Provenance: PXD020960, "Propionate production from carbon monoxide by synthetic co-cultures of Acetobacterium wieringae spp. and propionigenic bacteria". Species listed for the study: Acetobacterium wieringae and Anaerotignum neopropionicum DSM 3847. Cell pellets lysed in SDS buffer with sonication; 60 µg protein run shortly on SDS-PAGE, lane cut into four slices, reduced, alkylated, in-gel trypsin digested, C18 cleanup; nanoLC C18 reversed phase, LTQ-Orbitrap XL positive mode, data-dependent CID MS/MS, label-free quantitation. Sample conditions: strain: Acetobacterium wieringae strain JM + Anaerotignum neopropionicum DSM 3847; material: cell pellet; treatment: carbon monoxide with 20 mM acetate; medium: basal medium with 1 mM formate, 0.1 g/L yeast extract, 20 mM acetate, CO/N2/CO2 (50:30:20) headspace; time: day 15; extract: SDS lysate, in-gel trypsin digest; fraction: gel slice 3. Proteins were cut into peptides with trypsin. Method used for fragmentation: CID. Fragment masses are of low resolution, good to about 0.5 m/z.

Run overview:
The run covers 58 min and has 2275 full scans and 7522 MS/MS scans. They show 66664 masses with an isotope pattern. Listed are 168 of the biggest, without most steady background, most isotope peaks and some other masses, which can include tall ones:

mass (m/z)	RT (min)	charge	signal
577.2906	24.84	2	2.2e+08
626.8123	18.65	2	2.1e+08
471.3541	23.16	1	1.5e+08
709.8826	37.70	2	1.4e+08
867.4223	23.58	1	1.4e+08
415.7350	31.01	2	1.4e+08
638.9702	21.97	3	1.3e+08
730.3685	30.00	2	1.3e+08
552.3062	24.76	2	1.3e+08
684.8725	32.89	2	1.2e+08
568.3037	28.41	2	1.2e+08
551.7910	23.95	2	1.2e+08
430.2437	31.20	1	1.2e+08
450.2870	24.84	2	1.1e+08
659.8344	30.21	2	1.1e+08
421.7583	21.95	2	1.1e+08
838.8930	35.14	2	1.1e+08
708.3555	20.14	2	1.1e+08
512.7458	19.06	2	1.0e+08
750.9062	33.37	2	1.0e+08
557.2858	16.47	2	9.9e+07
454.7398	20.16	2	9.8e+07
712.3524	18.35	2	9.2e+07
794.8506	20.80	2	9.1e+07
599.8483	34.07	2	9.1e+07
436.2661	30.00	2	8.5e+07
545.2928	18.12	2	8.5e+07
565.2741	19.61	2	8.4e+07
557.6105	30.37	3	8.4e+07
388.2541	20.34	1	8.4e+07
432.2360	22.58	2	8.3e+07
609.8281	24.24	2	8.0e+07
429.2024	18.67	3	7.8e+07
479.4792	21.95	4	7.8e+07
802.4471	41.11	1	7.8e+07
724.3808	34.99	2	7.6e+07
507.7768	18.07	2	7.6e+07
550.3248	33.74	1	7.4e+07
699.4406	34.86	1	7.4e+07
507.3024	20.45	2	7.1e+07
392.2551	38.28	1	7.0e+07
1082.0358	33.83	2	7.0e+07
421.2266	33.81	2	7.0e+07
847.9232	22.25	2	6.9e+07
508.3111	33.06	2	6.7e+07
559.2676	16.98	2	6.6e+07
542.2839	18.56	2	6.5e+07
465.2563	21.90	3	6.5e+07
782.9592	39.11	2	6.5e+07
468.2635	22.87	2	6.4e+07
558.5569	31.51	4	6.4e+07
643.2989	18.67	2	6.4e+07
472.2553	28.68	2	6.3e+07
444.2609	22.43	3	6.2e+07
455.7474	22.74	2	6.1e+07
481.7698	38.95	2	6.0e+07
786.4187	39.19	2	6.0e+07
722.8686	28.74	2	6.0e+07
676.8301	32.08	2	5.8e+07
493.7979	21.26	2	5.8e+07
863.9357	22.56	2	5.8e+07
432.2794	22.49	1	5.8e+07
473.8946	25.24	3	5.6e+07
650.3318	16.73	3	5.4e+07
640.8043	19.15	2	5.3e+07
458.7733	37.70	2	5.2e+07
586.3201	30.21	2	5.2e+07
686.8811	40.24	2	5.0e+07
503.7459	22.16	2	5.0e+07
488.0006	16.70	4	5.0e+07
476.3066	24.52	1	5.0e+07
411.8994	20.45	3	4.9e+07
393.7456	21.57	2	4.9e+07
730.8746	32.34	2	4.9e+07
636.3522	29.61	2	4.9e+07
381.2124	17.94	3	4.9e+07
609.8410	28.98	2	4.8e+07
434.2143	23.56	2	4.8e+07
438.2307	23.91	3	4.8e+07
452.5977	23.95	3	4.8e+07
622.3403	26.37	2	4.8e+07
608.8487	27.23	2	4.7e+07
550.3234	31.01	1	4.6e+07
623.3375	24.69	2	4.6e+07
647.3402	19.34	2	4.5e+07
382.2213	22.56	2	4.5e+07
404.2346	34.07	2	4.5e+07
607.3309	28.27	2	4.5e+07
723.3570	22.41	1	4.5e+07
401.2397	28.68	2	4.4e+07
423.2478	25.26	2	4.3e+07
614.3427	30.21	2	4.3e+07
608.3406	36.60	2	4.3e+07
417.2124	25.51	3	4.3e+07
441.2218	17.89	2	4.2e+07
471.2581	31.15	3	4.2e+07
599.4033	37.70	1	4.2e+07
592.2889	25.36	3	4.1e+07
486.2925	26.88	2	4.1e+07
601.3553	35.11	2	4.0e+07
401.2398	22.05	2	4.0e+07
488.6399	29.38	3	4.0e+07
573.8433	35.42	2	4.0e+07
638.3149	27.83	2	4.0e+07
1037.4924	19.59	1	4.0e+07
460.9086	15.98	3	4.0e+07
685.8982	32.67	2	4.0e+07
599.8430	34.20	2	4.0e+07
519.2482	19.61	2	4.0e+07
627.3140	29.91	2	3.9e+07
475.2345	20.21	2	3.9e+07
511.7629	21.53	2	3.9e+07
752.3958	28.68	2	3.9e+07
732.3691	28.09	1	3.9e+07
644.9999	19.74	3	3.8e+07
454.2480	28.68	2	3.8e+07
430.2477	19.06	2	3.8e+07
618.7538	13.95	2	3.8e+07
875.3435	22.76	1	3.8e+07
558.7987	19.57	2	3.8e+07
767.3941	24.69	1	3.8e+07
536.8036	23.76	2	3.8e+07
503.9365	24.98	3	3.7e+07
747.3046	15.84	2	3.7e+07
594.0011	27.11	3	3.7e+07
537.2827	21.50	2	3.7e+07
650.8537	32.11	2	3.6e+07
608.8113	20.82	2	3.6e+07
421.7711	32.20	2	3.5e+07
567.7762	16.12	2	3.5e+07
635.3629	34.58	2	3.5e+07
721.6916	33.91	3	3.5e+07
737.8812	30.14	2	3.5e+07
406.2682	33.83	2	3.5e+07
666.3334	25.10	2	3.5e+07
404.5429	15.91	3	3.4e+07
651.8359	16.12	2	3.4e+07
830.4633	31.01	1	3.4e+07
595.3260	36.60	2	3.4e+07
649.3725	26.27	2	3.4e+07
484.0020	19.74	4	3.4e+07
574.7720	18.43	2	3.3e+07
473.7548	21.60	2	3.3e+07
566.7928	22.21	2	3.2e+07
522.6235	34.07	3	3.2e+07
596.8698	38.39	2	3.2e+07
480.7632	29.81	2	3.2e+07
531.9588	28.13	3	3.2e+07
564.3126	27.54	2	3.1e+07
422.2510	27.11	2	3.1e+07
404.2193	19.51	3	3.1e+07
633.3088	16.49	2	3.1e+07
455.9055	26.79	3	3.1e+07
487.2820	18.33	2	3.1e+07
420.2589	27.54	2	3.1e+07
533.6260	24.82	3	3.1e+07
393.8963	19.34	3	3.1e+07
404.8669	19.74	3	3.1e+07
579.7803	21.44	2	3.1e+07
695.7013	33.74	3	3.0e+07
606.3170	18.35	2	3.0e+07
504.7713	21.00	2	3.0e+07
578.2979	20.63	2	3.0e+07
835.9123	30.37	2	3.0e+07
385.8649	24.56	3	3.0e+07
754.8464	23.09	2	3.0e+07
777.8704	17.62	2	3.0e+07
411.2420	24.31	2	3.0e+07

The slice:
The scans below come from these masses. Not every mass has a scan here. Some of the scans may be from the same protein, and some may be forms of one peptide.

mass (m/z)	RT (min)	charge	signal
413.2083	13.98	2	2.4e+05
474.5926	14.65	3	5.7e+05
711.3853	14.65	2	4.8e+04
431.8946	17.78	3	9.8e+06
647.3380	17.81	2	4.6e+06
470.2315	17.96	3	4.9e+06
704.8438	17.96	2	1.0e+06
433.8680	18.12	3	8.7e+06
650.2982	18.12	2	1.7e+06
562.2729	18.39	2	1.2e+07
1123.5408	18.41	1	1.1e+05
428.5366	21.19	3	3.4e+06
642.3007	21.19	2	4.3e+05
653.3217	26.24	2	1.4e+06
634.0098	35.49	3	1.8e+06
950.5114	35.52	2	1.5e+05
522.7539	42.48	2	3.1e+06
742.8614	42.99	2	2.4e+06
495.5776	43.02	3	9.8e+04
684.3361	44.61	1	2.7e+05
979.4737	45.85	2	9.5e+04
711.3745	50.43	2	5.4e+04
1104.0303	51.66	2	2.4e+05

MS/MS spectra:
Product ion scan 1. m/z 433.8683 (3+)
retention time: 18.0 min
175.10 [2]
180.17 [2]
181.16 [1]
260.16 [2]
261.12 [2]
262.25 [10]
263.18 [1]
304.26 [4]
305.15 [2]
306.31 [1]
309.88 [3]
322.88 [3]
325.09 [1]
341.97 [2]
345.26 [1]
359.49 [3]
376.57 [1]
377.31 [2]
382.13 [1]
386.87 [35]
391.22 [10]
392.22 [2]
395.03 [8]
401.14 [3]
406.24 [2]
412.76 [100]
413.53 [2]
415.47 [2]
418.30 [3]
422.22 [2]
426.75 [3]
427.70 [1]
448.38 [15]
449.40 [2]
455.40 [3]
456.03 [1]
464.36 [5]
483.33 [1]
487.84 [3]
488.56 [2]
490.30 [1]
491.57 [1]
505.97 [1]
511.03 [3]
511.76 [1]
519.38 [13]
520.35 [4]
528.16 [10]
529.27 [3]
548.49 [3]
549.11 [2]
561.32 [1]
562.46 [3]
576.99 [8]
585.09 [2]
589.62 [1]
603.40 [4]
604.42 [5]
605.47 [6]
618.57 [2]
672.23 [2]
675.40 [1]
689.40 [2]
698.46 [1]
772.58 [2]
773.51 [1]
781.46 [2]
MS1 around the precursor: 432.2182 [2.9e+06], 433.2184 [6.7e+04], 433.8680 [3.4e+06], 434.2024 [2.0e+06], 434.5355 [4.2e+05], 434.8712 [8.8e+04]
Candidates:
#1 M[+15.9949]GWHPGVAGESR (secure, 99%)
Protein: Exopolyphosphatase (LNN31_10490, A0ABY6H9Q2, Acetobacterium wieringae)
Peak labels:
262.25  y2
309.88  y6^2+
386.87  y8^2+
391.22  y3 or b3
426.75  b8^2+
448.38  y4
449.40  y4 M+1
519.38  y5
520.35  y5 M+1
528.16  b4
529.27  b4 M+1
548.49  y10^2+
576.99  y11^2+
618.57  y6
772.58  y8

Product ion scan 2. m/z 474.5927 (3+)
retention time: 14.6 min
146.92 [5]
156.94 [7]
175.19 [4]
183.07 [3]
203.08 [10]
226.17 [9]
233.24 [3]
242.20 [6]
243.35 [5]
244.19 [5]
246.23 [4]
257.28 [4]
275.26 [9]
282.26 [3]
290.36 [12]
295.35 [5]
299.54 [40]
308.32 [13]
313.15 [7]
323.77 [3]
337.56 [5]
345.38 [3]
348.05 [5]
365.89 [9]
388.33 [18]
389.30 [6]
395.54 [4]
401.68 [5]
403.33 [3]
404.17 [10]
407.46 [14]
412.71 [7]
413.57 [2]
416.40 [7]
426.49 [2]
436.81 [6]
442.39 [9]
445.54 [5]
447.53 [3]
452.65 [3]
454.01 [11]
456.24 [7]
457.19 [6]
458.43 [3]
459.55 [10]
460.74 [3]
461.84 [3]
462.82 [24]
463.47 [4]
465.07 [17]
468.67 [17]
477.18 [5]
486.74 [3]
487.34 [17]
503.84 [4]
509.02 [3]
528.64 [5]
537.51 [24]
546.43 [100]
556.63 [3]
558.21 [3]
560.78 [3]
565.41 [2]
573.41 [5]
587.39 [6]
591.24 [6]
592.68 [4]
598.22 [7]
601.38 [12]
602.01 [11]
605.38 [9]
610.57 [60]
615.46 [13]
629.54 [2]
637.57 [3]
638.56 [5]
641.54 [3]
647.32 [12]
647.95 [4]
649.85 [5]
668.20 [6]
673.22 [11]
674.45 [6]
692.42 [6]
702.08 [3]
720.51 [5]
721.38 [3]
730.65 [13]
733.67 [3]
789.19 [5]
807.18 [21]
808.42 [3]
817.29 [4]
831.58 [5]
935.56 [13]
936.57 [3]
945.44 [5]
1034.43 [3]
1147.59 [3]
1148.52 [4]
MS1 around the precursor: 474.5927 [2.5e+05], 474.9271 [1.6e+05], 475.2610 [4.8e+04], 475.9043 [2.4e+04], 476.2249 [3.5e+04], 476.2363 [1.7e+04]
Candidates:
#1 SDKPYTDQVIKK (secure, 99%)
Protein: Peptidyl-prolyl cis-trans isomerase (FXB42_05955, A0A5D0WRC7, Acetobacterium wieringae)
Peak labels:
175.19  a2
203.08  b2
275.26  y2
308.32  y5^2+
365.89  y6^2+
388.33  y3
389.30  y3 M+1
404.17  b7^2+
407.46  y10^3+ or y7-18^2+
416.40  y7^2+
487.34  y4
537.51  y9-18^2+
546.43  y9^2+
591.24  b5
601.38  y10-18^2+
610.57  y10^2+
615.46  y5
692.42  b6
730.65  y6
807.18  b7
831.58  y7
935.56  b8
936.57  b8 M+1
1034.43  b9
1147.59  b10

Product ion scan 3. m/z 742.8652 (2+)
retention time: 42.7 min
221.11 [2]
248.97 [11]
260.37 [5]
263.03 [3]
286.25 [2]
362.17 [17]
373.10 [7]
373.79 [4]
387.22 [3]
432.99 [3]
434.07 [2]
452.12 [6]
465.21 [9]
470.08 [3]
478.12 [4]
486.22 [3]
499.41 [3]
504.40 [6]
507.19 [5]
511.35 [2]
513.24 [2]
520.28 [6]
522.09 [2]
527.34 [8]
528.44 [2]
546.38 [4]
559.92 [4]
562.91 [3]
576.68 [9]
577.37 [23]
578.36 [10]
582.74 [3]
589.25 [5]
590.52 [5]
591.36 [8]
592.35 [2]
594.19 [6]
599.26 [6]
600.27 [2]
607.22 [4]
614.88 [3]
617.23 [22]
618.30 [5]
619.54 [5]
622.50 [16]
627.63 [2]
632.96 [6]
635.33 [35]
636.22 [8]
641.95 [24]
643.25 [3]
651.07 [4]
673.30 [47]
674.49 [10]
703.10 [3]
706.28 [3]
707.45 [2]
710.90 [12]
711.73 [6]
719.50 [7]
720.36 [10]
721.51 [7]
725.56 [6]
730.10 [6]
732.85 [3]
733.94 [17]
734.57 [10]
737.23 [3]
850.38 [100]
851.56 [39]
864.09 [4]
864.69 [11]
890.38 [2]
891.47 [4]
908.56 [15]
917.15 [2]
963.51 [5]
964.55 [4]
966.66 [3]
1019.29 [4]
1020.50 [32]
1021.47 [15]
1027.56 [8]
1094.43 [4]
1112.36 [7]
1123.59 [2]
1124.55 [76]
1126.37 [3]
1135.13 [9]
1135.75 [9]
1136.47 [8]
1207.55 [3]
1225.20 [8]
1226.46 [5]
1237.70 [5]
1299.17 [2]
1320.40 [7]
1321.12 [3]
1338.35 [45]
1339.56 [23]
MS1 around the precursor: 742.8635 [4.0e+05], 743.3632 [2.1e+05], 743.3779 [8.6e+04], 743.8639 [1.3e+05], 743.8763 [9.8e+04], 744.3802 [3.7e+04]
Candidates:
#1 SDFDGLIC[+57.0215]GM[+15.9949]LLK (secure, 99%)
Protein: Exopolyphosphatase (LNN31_10490, A0ABY6H9Q2, Acetobacterium wieringae)
Peak labels:
373.10  y3
465.21  b4
520.28  y4
522.09  b5
577.37  y5
578.36  y5 M+1
617.23  b6-18
618.30  b6-18 M+1
635.33  b6
636.22  b6 M+1
641.95  y11^2+
720.36  y6-17 or a7
733.94  precursor-18^2+
737.23  y6
850.38  y7
851.56  y7 M+1
890.38  b8-18
908.56  b8
963.51  y8
964.55  y8 M+1
1020.50  y9
1021.47  y9 M+1
1094.43  b10-18
1112.36  b10
1135.75  y10
1207.55  b11-18
1338.35  b12

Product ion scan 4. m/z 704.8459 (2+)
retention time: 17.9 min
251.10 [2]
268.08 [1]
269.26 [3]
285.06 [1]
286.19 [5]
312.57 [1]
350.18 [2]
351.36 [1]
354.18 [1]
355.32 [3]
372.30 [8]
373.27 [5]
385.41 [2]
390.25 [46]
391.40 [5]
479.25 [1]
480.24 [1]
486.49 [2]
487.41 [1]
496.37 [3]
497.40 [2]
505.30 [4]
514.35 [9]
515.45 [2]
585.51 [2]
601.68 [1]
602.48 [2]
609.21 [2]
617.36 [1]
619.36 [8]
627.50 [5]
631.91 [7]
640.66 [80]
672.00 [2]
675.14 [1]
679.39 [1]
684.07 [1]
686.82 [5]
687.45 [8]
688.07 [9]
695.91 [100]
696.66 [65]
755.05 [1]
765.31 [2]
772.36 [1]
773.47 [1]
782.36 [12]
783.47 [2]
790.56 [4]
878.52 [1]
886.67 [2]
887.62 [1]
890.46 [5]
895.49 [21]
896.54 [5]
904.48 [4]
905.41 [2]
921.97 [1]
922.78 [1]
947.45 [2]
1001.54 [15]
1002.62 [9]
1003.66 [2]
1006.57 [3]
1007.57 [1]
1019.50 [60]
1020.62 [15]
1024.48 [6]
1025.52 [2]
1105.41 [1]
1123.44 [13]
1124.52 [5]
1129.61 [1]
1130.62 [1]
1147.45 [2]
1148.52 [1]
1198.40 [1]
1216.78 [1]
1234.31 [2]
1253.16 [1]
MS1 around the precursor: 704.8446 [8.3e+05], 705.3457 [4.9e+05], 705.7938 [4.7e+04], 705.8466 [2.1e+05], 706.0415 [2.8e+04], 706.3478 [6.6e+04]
Candidates:
#1 ERVELYNDQSR (secure, 99%)
Protein: Exopolyphosphatase (LNN31_10490, A0ABY6H9Q2, Acetobacterium wieringae)
Peak labels:
269.26  b2-17
286.19  b2
372.30  y3-18
385.41  b3
390.25  y3
391.40  y3 M+1
496.37  b4-18
505.30  y4
514.35  b4
515.45  b4 M+1
619.36  y5
627.50  b5
640.66  y10^2+
695.91  precursor-18^2+
782.36  y6
783.47  y6 M+1
790.56  b6
895.49  y7
896.54  y7 M+1
904.48  b7
905.41  b7 M+1
1001.54  b8-18
1002.62  b8-18 M+1
1006.57  y8-18
1019.50  b8
1020.62  b8 M+1
1024.48  y8
1025.52  y8 M+1
1123.44  y9
1124.52  y9 M+1
1147.45  b9
1148.52  b9 M+1

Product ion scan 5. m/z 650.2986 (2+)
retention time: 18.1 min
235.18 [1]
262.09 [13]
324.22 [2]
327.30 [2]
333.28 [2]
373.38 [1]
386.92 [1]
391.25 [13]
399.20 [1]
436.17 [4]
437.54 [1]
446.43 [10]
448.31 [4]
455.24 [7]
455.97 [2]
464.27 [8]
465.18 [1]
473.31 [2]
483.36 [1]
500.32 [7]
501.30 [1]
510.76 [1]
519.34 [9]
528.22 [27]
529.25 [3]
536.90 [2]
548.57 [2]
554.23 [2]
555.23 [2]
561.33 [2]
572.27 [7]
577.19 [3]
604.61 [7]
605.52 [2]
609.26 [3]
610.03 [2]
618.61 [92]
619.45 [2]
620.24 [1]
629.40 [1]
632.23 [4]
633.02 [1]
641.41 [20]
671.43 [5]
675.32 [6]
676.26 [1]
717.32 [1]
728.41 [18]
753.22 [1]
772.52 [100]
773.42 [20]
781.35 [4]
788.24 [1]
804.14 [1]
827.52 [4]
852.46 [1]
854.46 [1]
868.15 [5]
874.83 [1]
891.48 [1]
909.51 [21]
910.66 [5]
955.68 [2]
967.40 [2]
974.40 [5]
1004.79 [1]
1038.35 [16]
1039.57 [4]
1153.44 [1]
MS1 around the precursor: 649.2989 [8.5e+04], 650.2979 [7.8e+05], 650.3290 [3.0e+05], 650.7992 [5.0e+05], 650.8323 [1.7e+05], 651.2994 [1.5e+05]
Same neutral mass as scan 1, in a different charge state and at about the same time. The peaks in common include scan 1's b4, y2, y4, y5, y6, y8 and y10^2+.
Candidates:
#1 M[+15.9949]GWHPGVAGESR (secure, 99%)
Protein: Exopolyphosphatase (LNN31_10490, A0ABY6H9Q2, Acetobacterium wieringae)
Peak labels:
262.09  y2
391.25  y3 or b3
446.43  y9-18^2+ or b9-18^2+
448.31  y4
500.32  a4
519.34  y5
528.22  b4
529.25  b4 M+1
548.57  y10^2+
618.61  y6
619.45  y6 M+1
641.41  precursor-18^2+
675.32  y7
676.26  y7 M+1
772.52  y8
773.42  y8 M+1
781.35  b7
909.51  y9 or b9
1038.35  b10

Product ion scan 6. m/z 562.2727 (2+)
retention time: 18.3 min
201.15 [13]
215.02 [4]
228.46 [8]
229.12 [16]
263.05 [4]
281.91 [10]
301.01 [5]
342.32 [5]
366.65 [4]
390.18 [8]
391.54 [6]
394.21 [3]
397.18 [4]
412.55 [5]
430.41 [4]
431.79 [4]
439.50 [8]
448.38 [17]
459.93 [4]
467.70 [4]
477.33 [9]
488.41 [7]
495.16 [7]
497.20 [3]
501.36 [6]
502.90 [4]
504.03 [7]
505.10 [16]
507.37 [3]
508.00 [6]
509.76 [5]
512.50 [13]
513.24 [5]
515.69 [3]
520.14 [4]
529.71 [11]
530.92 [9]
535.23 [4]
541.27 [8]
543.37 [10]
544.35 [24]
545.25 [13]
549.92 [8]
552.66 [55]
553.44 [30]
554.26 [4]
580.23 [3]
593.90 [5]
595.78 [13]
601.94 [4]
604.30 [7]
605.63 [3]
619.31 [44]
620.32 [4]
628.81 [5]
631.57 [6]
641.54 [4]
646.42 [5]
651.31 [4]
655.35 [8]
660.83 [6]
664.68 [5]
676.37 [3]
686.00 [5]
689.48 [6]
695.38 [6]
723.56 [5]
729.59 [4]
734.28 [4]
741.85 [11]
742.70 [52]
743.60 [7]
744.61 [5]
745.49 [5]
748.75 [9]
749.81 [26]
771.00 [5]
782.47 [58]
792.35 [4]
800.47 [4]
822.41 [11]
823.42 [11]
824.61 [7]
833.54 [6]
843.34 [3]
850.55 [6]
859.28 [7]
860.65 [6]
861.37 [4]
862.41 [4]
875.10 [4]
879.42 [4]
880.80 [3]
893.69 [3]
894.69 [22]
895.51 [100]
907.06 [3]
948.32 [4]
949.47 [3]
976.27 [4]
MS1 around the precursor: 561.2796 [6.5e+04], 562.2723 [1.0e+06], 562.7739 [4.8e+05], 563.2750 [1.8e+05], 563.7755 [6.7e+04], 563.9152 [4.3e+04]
Relative to scan 4, the neutral mass is about 285.15 Da lighter. The peaks in common include that scan's y3, y5, y6 and y7. Shifted by that mass: scan 4's b4 to 229.12 (b2 here), b5 to 342.32 (b3 here), b8 to 734.28 (b6 here).
Candidates:
#1 VELYNDQSR (secure, 99%)
Protein: Exopolyphosphatase (LNN31_10490, A0ABY6H9Q2, Acetobacterium wieringae)
Peak labels:
201.15  a2
229.12  b2
342.32  b3
390.18  y3
448.38  y7^2+
505.10  y4 or b4
619.31  y5
620.32  y5 M+1
734.28  b6
782.47  y6
895.51  y7

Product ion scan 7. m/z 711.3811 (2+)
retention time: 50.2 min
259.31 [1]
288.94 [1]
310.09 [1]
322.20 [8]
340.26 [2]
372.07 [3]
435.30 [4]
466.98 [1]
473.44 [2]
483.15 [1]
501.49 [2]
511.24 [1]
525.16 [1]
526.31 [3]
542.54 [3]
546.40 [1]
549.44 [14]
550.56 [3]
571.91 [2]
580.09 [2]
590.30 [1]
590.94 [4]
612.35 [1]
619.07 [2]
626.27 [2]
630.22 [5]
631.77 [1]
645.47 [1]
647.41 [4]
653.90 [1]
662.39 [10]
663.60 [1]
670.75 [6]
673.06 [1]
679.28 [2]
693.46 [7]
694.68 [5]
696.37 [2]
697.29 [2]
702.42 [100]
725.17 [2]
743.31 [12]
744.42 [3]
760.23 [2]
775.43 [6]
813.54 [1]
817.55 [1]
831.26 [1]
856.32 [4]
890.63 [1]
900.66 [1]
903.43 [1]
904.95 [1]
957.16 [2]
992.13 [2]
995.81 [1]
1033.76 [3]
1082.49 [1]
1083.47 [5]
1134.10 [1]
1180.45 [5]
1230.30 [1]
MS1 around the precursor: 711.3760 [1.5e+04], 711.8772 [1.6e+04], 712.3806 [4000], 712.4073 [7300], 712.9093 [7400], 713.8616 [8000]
Candidates:
#1 QLM[+15.9949]EELINLFR (secure, 99%)
Protein: Exopolyphosphatase (LNN31_10490, A0ABY6H9Q2, Acetobacterium wieringae)
Peak labels:
322.20  y2
372.07  b3-17
435.30  y3
549.44  y4
550.56  y4 M+1
590.94  y9^2+
630.22  b5-17
662.39  y5
702.42  precursor-18^2+
743.31  b6-17
744.42  b6-17 M+1
775.43  y6
856.32  b7-17
1033.76  y8
1083.47  b9-17
1180.45  y9

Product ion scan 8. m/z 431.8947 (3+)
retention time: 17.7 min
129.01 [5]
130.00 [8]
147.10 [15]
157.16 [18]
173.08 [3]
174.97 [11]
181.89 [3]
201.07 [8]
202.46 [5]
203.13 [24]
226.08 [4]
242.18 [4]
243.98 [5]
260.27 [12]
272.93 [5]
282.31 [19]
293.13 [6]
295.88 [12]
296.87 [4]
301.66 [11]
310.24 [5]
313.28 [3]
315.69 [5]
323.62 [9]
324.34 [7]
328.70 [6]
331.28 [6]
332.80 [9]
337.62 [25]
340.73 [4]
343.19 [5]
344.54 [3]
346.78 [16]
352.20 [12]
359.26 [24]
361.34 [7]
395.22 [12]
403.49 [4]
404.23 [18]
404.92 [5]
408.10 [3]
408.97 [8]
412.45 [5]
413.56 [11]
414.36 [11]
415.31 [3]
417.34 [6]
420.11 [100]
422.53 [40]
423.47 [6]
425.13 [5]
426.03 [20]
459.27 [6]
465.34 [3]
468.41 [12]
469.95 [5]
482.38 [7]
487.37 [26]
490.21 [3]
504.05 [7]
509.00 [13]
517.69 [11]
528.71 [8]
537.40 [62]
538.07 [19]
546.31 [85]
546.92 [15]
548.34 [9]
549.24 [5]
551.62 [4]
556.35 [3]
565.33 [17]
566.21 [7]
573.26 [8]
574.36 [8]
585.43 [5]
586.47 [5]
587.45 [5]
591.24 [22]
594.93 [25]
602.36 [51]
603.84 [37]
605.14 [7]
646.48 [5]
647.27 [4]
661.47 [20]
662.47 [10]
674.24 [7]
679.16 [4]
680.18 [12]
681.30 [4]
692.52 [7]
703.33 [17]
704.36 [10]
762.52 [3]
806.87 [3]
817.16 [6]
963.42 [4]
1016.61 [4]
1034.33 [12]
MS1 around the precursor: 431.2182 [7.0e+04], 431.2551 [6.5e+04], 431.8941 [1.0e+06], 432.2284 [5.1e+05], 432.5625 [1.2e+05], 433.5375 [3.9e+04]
Against scan 2, this peptide measures about 128.09 Da lighter. Recurring here: that scan's b2, b5, b7^2+ and b9. Moved by the same mass: scan 2's y2 to 147.10 (y1 here), y3 to 260.27 (y2 here), y4 to 359.26 (y3 here), y5 to 487.37 (y4 here), y6 to 602.36 (y5 here).
Candidates:
#1 SDKPYTDQVIK (secure, 99%)
Protein: Peptidyl-prolyl cis-trans isomerase (FXB42_05955, A0A5D0WRC7, Acetobacterium wieringae)
Peak labels:
147.10  y1
203.13  b2
242.18  y2-18
260.27  y2
301.66  y5^2+
331.28  b3
337.62  b6-18^2+
346.78  b6^2+
352.20  y6^2+
359.26  y3
395.22  b7-18^2+
404.23  b7^2+
426.03  precursor-18^3+
468.41  b8^2+
482.38  y8^2+
487.37  y4
517.69  b9^2+
537.40  y9-18^2+
546.31  y9^2+
565.33  b10-18^2+
573.26  b5-18
591.24  b5
594.93  y10-18^2+
602.36  y5
603.84  y10^2+
703.33  y6
704.36  y6 M+1
963.42  y8
1034.33  b9

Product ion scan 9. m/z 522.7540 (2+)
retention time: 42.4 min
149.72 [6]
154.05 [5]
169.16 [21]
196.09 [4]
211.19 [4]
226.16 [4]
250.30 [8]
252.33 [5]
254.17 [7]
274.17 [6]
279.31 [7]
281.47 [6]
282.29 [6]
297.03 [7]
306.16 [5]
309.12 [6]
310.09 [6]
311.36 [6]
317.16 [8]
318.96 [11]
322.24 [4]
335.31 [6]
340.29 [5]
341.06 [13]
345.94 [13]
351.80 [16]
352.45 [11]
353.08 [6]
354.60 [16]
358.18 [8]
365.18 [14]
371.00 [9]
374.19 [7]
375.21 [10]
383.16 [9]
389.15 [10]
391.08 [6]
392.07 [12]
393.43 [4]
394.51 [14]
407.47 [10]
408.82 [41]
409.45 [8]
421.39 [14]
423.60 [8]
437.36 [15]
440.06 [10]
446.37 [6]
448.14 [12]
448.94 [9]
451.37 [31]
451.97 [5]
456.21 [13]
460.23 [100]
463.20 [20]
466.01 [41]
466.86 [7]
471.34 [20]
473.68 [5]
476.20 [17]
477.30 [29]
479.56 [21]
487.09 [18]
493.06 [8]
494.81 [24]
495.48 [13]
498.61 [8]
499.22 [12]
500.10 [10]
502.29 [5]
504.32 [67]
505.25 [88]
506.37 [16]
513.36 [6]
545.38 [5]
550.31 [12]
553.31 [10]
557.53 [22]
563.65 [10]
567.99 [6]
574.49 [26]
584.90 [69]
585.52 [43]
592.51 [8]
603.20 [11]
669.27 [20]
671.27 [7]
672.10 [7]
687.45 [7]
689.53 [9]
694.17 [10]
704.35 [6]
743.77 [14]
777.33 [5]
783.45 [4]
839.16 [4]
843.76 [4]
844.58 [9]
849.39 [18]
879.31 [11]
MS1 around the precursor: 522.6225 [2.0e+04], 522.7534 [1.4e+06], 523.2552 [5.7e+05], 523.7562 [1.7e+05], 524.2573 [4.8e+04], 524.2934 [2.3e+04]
Candidates:
#1 DEILNPTGW (outside chance, 25%)
Protein: Exopolyphosphatase (LNN31_10490, A0ABY6H9Q2, Acetobacterium wieringae), if the peptide is right
Peak labels:
340.29  b3-18
358.18  b3
460.23  y4
471.34  b4
574.49  y5
585.52  b5
687.45  y6

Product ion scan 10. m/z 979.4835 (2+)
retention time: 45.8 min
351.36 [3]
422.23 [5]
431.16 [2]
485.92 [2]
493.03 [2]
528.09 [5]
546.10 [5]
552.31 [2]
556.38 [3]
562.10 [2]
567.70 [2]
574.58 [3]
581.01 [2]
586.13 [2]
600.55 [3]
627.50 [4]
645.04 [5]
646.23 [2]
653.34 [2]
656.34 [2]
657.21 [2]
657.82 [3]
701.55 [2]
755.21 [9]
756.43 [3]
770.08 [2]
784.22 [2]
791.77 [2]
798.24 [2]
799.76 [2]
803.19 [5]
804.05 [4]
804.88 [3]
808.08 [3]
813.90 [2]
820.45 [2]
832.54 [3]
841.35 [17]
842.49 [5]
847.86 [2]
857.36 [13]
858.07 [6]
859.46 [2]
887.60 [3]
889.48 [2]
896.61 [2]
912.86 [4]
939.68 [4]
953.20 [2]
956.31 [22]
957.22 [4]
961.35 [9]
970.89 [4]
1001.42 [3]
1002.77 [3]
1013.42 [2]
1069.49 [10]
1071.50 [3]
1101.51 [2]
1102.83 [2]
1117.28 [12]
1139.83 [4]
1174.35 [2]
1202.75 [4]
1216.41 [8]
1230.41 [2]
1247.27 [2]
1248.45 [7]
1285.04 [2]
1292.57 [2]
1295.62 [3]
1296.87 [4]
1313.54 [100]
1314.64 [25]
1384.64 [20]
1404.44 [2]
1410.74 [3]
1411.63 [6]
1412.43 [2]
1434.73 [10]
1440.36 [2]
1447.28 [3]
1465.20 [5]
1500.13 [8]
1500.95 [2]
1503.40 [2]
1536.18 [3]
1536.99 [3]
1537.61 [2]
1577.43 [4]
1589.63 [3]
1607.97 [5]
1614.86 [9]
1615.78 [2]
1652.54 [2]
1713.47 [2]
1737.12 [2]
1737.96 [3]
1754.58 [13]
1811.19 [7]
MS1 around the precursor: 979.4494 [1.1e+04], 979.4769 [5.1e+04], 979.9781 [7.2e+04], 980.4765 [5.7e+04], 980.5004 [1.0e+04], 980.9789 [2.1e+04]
Candidates:
#1 IMVDDAPFLDGQYAAFGK (probable, 90%)
Protein: Peptidyl-prolyl cis-trans isomerase (FXB42_05955, A0A5D0WRC7, Acetobacterium wieringae)
Peak labels:
422.23  y4
431.16  a4
546.10  a5
645.04  b6
646.23  b6 M+1
656.34  y6
841.35  y8
842.49  y8 M+1
857.36  y16^2+
889.48  b8
956.31  y9
957.22  y9 M+1
1069.49  y10
1117.28  b10
1216.41  y11
1295.62  y12-18
1313.54  y12
1314.64  y12 M+1
1384.64  y13
1589.63  b15-18
1614.86  y15
1615.78  y15 M+1
1754.58  b16

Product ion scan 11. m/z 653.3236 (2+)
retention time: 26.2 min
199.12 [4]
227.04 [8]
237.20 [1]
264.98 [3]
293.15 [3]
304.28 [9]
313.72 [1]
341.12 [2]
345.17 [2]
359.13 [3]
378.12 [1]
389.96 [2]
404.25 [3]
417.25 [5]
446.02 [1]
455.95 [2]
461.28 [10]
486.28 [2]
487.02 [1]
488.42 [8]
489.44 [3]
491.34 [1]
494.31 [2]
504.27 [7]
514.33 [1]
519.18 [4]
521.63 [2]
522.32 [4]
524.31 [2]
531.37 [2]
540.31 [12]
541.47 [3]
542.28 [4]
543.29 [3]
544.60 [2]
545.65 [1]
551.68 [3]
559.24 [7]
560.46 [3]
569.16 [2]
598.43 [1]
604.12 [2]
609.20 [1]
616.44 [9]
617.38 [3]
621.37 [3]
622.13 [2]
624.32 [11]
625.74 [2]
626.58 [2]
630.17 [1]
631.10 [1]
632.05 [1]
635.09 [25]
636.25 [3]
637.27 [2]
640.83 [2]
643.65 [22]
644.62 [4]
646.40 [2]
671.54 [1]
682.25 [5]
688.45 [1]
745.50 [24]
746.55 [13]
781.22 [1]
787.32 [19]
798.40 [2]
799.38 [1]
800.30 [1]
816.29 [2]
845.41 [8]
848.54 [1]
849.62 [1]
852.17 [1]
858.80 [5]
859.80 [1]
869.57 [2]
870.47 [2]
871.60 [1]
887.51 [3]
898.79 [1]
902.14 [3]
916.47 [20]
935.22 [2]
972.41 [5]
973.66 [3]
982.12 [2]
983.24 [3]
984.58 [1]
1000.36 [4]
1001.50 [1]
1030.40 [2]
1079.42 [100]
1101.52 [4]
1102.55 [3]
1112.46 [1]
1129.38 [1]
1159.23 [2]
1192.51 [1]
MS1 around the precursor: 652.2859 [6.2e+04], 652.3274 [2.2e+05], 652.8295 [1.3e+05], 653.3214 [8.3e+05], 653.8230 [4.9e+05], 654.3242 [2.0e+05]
Candidates:
#1 IIYEYYGGAEK (secure, 99%)
Protein: Exopolyphosphatase (LNN31_10490, A0ABY6H9Q2, Acetobacterium wieringae)
Peak labels:
199.12  a2
227.04  b2
404.25  y4
461.28  y5
519.18  b4
540.31  y9^2+
624.32  y6
682.25  b5
787.32  y7
845.41  b6
916.47  y8
1079.42  y9

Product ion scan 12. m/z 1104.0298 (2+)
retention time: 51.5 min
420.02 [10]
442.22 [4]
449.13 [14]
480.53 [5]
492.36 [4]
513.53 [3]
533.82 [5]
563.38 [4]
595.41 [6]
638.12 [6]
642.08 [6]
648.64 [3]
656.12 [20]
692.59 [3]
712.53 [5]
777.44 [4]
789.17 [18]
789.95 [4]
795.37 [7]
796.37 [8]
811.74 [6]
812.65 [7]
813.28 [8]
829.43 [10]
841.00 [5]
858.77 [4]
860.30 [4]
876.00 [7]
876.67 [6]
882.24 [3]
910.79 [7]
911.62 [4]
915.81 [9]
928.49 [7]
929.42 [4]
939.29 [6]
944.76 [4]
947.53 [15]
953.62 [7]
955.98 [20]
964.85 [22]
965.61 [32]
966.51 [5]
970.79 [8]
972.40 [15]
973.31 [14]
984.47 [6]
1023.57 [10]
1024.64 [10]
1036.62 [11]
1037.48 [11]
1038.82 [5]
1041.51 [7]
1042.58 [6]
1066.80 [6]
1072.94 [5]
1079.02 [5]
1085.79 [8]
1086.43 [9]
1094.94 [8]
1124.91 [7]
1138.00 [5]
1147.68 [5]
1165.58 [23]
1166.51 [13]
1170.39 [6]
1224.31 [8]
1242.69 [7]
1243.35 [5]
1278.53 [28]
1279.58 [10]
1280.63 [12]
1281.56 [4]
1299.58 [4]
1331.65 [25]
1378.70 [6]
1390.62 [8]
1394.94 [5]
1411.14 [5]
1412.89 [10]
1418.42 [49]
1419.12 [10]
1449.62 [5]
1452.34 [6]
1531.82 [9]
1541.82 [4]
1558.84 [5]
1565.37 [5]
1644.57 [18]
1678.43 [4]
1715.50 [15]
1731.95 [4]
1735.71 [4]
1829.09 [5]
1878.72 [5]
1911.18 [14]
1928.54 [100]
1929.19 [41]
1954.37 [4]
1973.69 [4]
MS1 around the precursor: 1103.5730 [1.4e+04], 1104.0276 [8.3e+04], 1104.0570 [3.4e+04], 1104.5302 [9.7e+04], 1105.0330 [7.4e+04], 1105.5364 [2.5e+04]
Candidates:
#1 DLQDGLFSPTENDVLANVPY (secure, 99%)
Protein: Exopolyphosphatase (LNN31_10490, A0ABY6H9Q2, Acetobacterium wieringae)
Peak labels:
642.08  b6
789.17  b7
1094.94  precursor-18^2+
1331.65  y12
1418.42  y13
1644.57  b15
1715.50  b16
1735.71  y16
1928.54  b18

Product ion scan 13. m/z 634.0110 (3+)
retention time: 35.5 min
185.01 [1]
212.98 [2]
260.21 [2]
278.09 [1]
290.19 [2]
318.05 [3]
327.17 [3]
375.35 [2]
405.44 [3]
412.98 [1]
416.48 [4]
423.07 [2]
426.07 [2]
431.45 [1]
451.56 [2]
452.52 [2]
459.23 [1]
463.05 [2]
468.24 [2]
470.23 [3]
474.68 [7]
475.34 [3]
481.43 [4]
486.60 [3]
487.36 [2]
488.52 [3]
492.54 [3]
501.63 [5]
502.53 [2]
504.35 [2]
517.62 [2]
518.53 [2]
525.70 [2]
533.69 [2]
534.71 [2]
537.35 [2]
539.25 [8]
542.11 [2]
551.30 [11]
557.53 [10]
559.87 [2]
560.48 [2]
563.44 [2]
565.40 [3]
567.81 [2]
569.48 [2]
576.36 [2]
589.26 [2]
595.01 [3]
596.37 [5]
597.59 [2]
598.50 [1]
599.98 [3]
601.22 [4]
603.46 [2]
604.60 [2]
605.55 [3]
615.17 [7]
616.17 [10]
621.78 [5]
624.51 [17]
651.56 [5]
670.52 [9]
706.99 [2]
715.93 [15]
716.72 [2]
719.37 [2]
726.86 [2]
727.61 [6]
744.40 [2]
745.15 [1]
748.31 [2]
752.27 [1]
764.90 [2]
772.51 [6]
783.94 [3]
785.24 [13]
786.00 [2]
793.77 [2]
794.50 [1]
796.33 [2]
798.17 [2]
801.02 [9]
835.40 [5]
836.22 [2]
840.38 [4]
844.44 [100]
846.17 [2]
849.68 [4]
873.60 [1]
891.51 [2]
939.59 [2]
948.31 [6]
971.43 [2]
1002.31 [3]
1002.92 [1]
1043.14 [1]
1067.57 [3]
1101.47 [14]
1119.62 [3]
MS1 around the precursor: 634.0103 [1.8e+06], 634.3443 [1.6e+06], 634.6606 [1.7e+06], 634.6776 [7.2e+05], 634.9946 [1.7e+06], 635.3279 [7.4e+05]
Candidates:
#1 VISGIETADAIVAVDRDR (probable, 90%)
Protein: Peptidyl-prolyl cis-trans isomerase (FXB42_05955, A0A5D0WRC7, Acetobacterium wieringae)
Peak labels:
565.40  y10^2+
651.56  y12^2+
670.52  b14^2+
715.93  y13^2+
772.51  y14^2+
801.02  y15^2+
844.44  y16^2+

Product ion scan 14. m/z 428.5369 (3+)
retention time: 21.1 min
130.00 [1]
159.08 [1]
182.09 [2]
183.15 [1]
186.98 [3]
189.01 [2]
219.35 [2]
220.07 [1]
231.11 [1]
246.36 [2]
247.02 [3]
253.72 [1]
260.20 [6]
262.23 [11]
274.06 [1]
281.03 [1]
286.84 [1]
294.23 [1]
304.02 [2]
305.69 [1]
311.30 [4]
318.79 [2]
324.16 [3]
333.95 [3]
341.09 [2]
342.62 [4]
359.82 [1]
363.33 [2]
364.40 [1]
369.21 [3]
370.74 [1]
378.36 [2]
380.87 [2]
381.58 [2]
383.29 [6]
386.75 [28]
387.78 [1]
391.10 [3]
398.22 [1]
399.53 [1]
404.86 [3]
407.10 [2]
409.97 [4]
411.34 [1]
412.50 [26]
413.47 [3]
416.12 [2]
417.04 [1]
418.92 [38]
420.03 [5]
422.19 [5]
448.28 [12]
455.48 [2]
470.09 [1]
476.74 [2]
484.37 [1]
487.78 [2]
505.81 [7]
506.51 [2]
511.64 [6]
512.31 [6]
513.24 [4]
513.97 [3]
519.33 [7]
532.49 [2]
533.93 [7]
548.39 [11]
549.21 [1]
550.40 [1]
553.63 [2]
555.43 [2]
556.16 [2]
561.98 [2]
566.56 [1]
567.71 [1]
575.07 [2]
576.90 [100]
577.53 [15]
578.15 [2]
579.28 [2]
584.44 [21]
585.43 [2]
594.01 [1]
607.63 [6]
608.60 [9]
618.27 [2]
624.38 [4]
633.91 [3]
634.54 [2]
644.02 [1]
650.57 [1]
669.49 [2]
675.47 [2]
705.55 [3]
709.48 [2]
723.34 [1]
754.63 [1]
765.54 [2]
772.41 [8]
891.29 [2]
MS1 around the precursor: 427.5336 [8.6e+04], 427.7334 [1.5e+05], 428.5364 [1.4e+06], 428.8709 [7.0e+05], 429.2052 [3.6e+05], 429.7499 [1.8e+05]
Against scan 5, this peptide measures about 15.99 Da lighter. The peaks in common include that scan's y2, y4, y5, y7, y8 and y10^2+. Shifted by that mass: scan 5's b4 to 512.31, b7 to 765.54.
Candidates:
#1 MGWHPGVAGESR (secure, 99%)
Protein: Exopolyphosphatase (LNN31_10490, A0ABY6H9Q2, Acetobacterium wieringae)
Peak labels:
260.20  y5^2+
262.23  y2
383.29  b7^2+
386.75  y8^2+
418.92  b8^2+
448.28  y4
512.31  b4
519.33  y5
548.39  y10^2+
555.43  b11^2+
576.90  y11^2+
675.47  y7
765.54  b7
772.41  y8

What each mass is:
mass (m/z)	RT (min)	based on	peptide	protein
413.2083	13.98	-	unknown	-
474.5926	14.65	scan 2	SDKPYTDQVIKK	Peptidyl-prolyl cis-trans isomerase (A0A5D0WRC7)
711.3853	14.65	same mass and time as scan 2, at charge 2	SDKPYTDQVIKK	Peptidyl-prolyl cis-trans isomerase (A0A5D0WRC7)
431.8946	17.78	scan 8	SDKPYTDQVIK	Peptidyl-prolyl cis-trans isomerase (A0A5D0WRC7)
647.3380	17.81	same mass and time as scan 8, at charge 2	SDKPYTDQVIK	Peptidyl-prolyl cis-trans isomerase (A0A5D0WRC7)
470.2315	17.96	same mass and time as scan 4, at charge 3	ERVELYNDQSR	Exopolyphosphatase (A0ABY6H9Q2)
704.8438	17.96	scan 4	ERVELYNDQSR	Exopolyphosphatase (A0ABY6H9Q2)
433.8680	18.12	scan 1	M[+15.9949]GWHPGVAGESR	Exopolyphosphatase (A0ABY6H9Q2)
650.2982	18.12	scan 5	M[+15.9949]GWHPGVAGESR	Exopolyphosphatase (A0ABY6H9Q2)
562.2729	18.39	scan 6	VELYNDQSR	Exopolyphosphatase (A0ABY6H9Q2)
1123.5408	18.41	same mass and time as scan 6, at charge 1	VELYNDQSR	Exopolyphosphatase (A0ABY6H9Q2)
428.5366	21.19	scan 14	MGWHPGVAGESR	Exopolyphosphatase (A0ABY6H9Q2)
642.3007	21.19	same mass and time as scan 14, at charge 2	MGWHPGVAGESR	Exopolyphosphatase (A0ABY6H9Q2)
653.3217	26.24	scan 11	IIYEYYGGAEK	Exopolyphosphatase (A0ABY6H9Q2)
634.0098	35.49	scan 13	VISGIETADAIVAVDRDR	Peptidyl-prolyl cis-trans isomerase (A0A5D0WRC7)
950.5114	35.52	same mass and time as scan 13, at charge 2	VISGIETADAIVAVDRDR	Peptidyl-prolyl cis-trans isomerase (A0A5D0WRC7)
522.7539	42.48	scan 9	DEILNPTGW (only a guess)	Exopolyphosphatase (A0ABY6H9Q2), if the peptide is right
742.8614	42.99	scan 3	SDFDGLIC[+57.0215]GM[+15.9949]LLK	Exopolyphosphatase (A0ABY6H9Q2)
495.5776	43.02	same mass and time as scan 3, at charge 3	SDFDGLIC[+57.0215]GM[+15.9949]LLK	Exopolyphosphatase (A0ABY6H9Q2)
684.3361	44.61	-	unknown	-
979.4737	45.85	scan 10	IMVDDAPFLDGQYAAFGK	Peptidyl-prolyl cis-trans isomerase (A0A5D0WRC7)
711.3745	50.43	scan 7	QLM[+15.9949]EELINLFR	Exopolyphosphatase (A0ABY6H9Q2)
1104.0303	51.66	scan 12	DLQDGLFSPTENDVLANVPY	Exopolyphosphatase (A0ABY6H9Q2)

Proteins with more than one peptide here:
- Scans 1, 3, 4, 5, 6, 7, 11, 12 and 14: 7 peptides of Exopolyphosphatase (LNN31_10490, A0ABY6H9Q2, Acetobacterium wieringae). These scans cover residues 7-19, 34-53, 71-82, 90-100, 155-165 and 180-190 of its 303 residues. Scan 9 may belong here too.
- Scans 2, 8, 10 and 13: 4 peptides of Peptidyl-prolyl cis-trans isomerase (FXB42_05955, A0A5D0WRC7, Acetobacterium wieringae). These scans cover residues 112-159 of its 164 residues.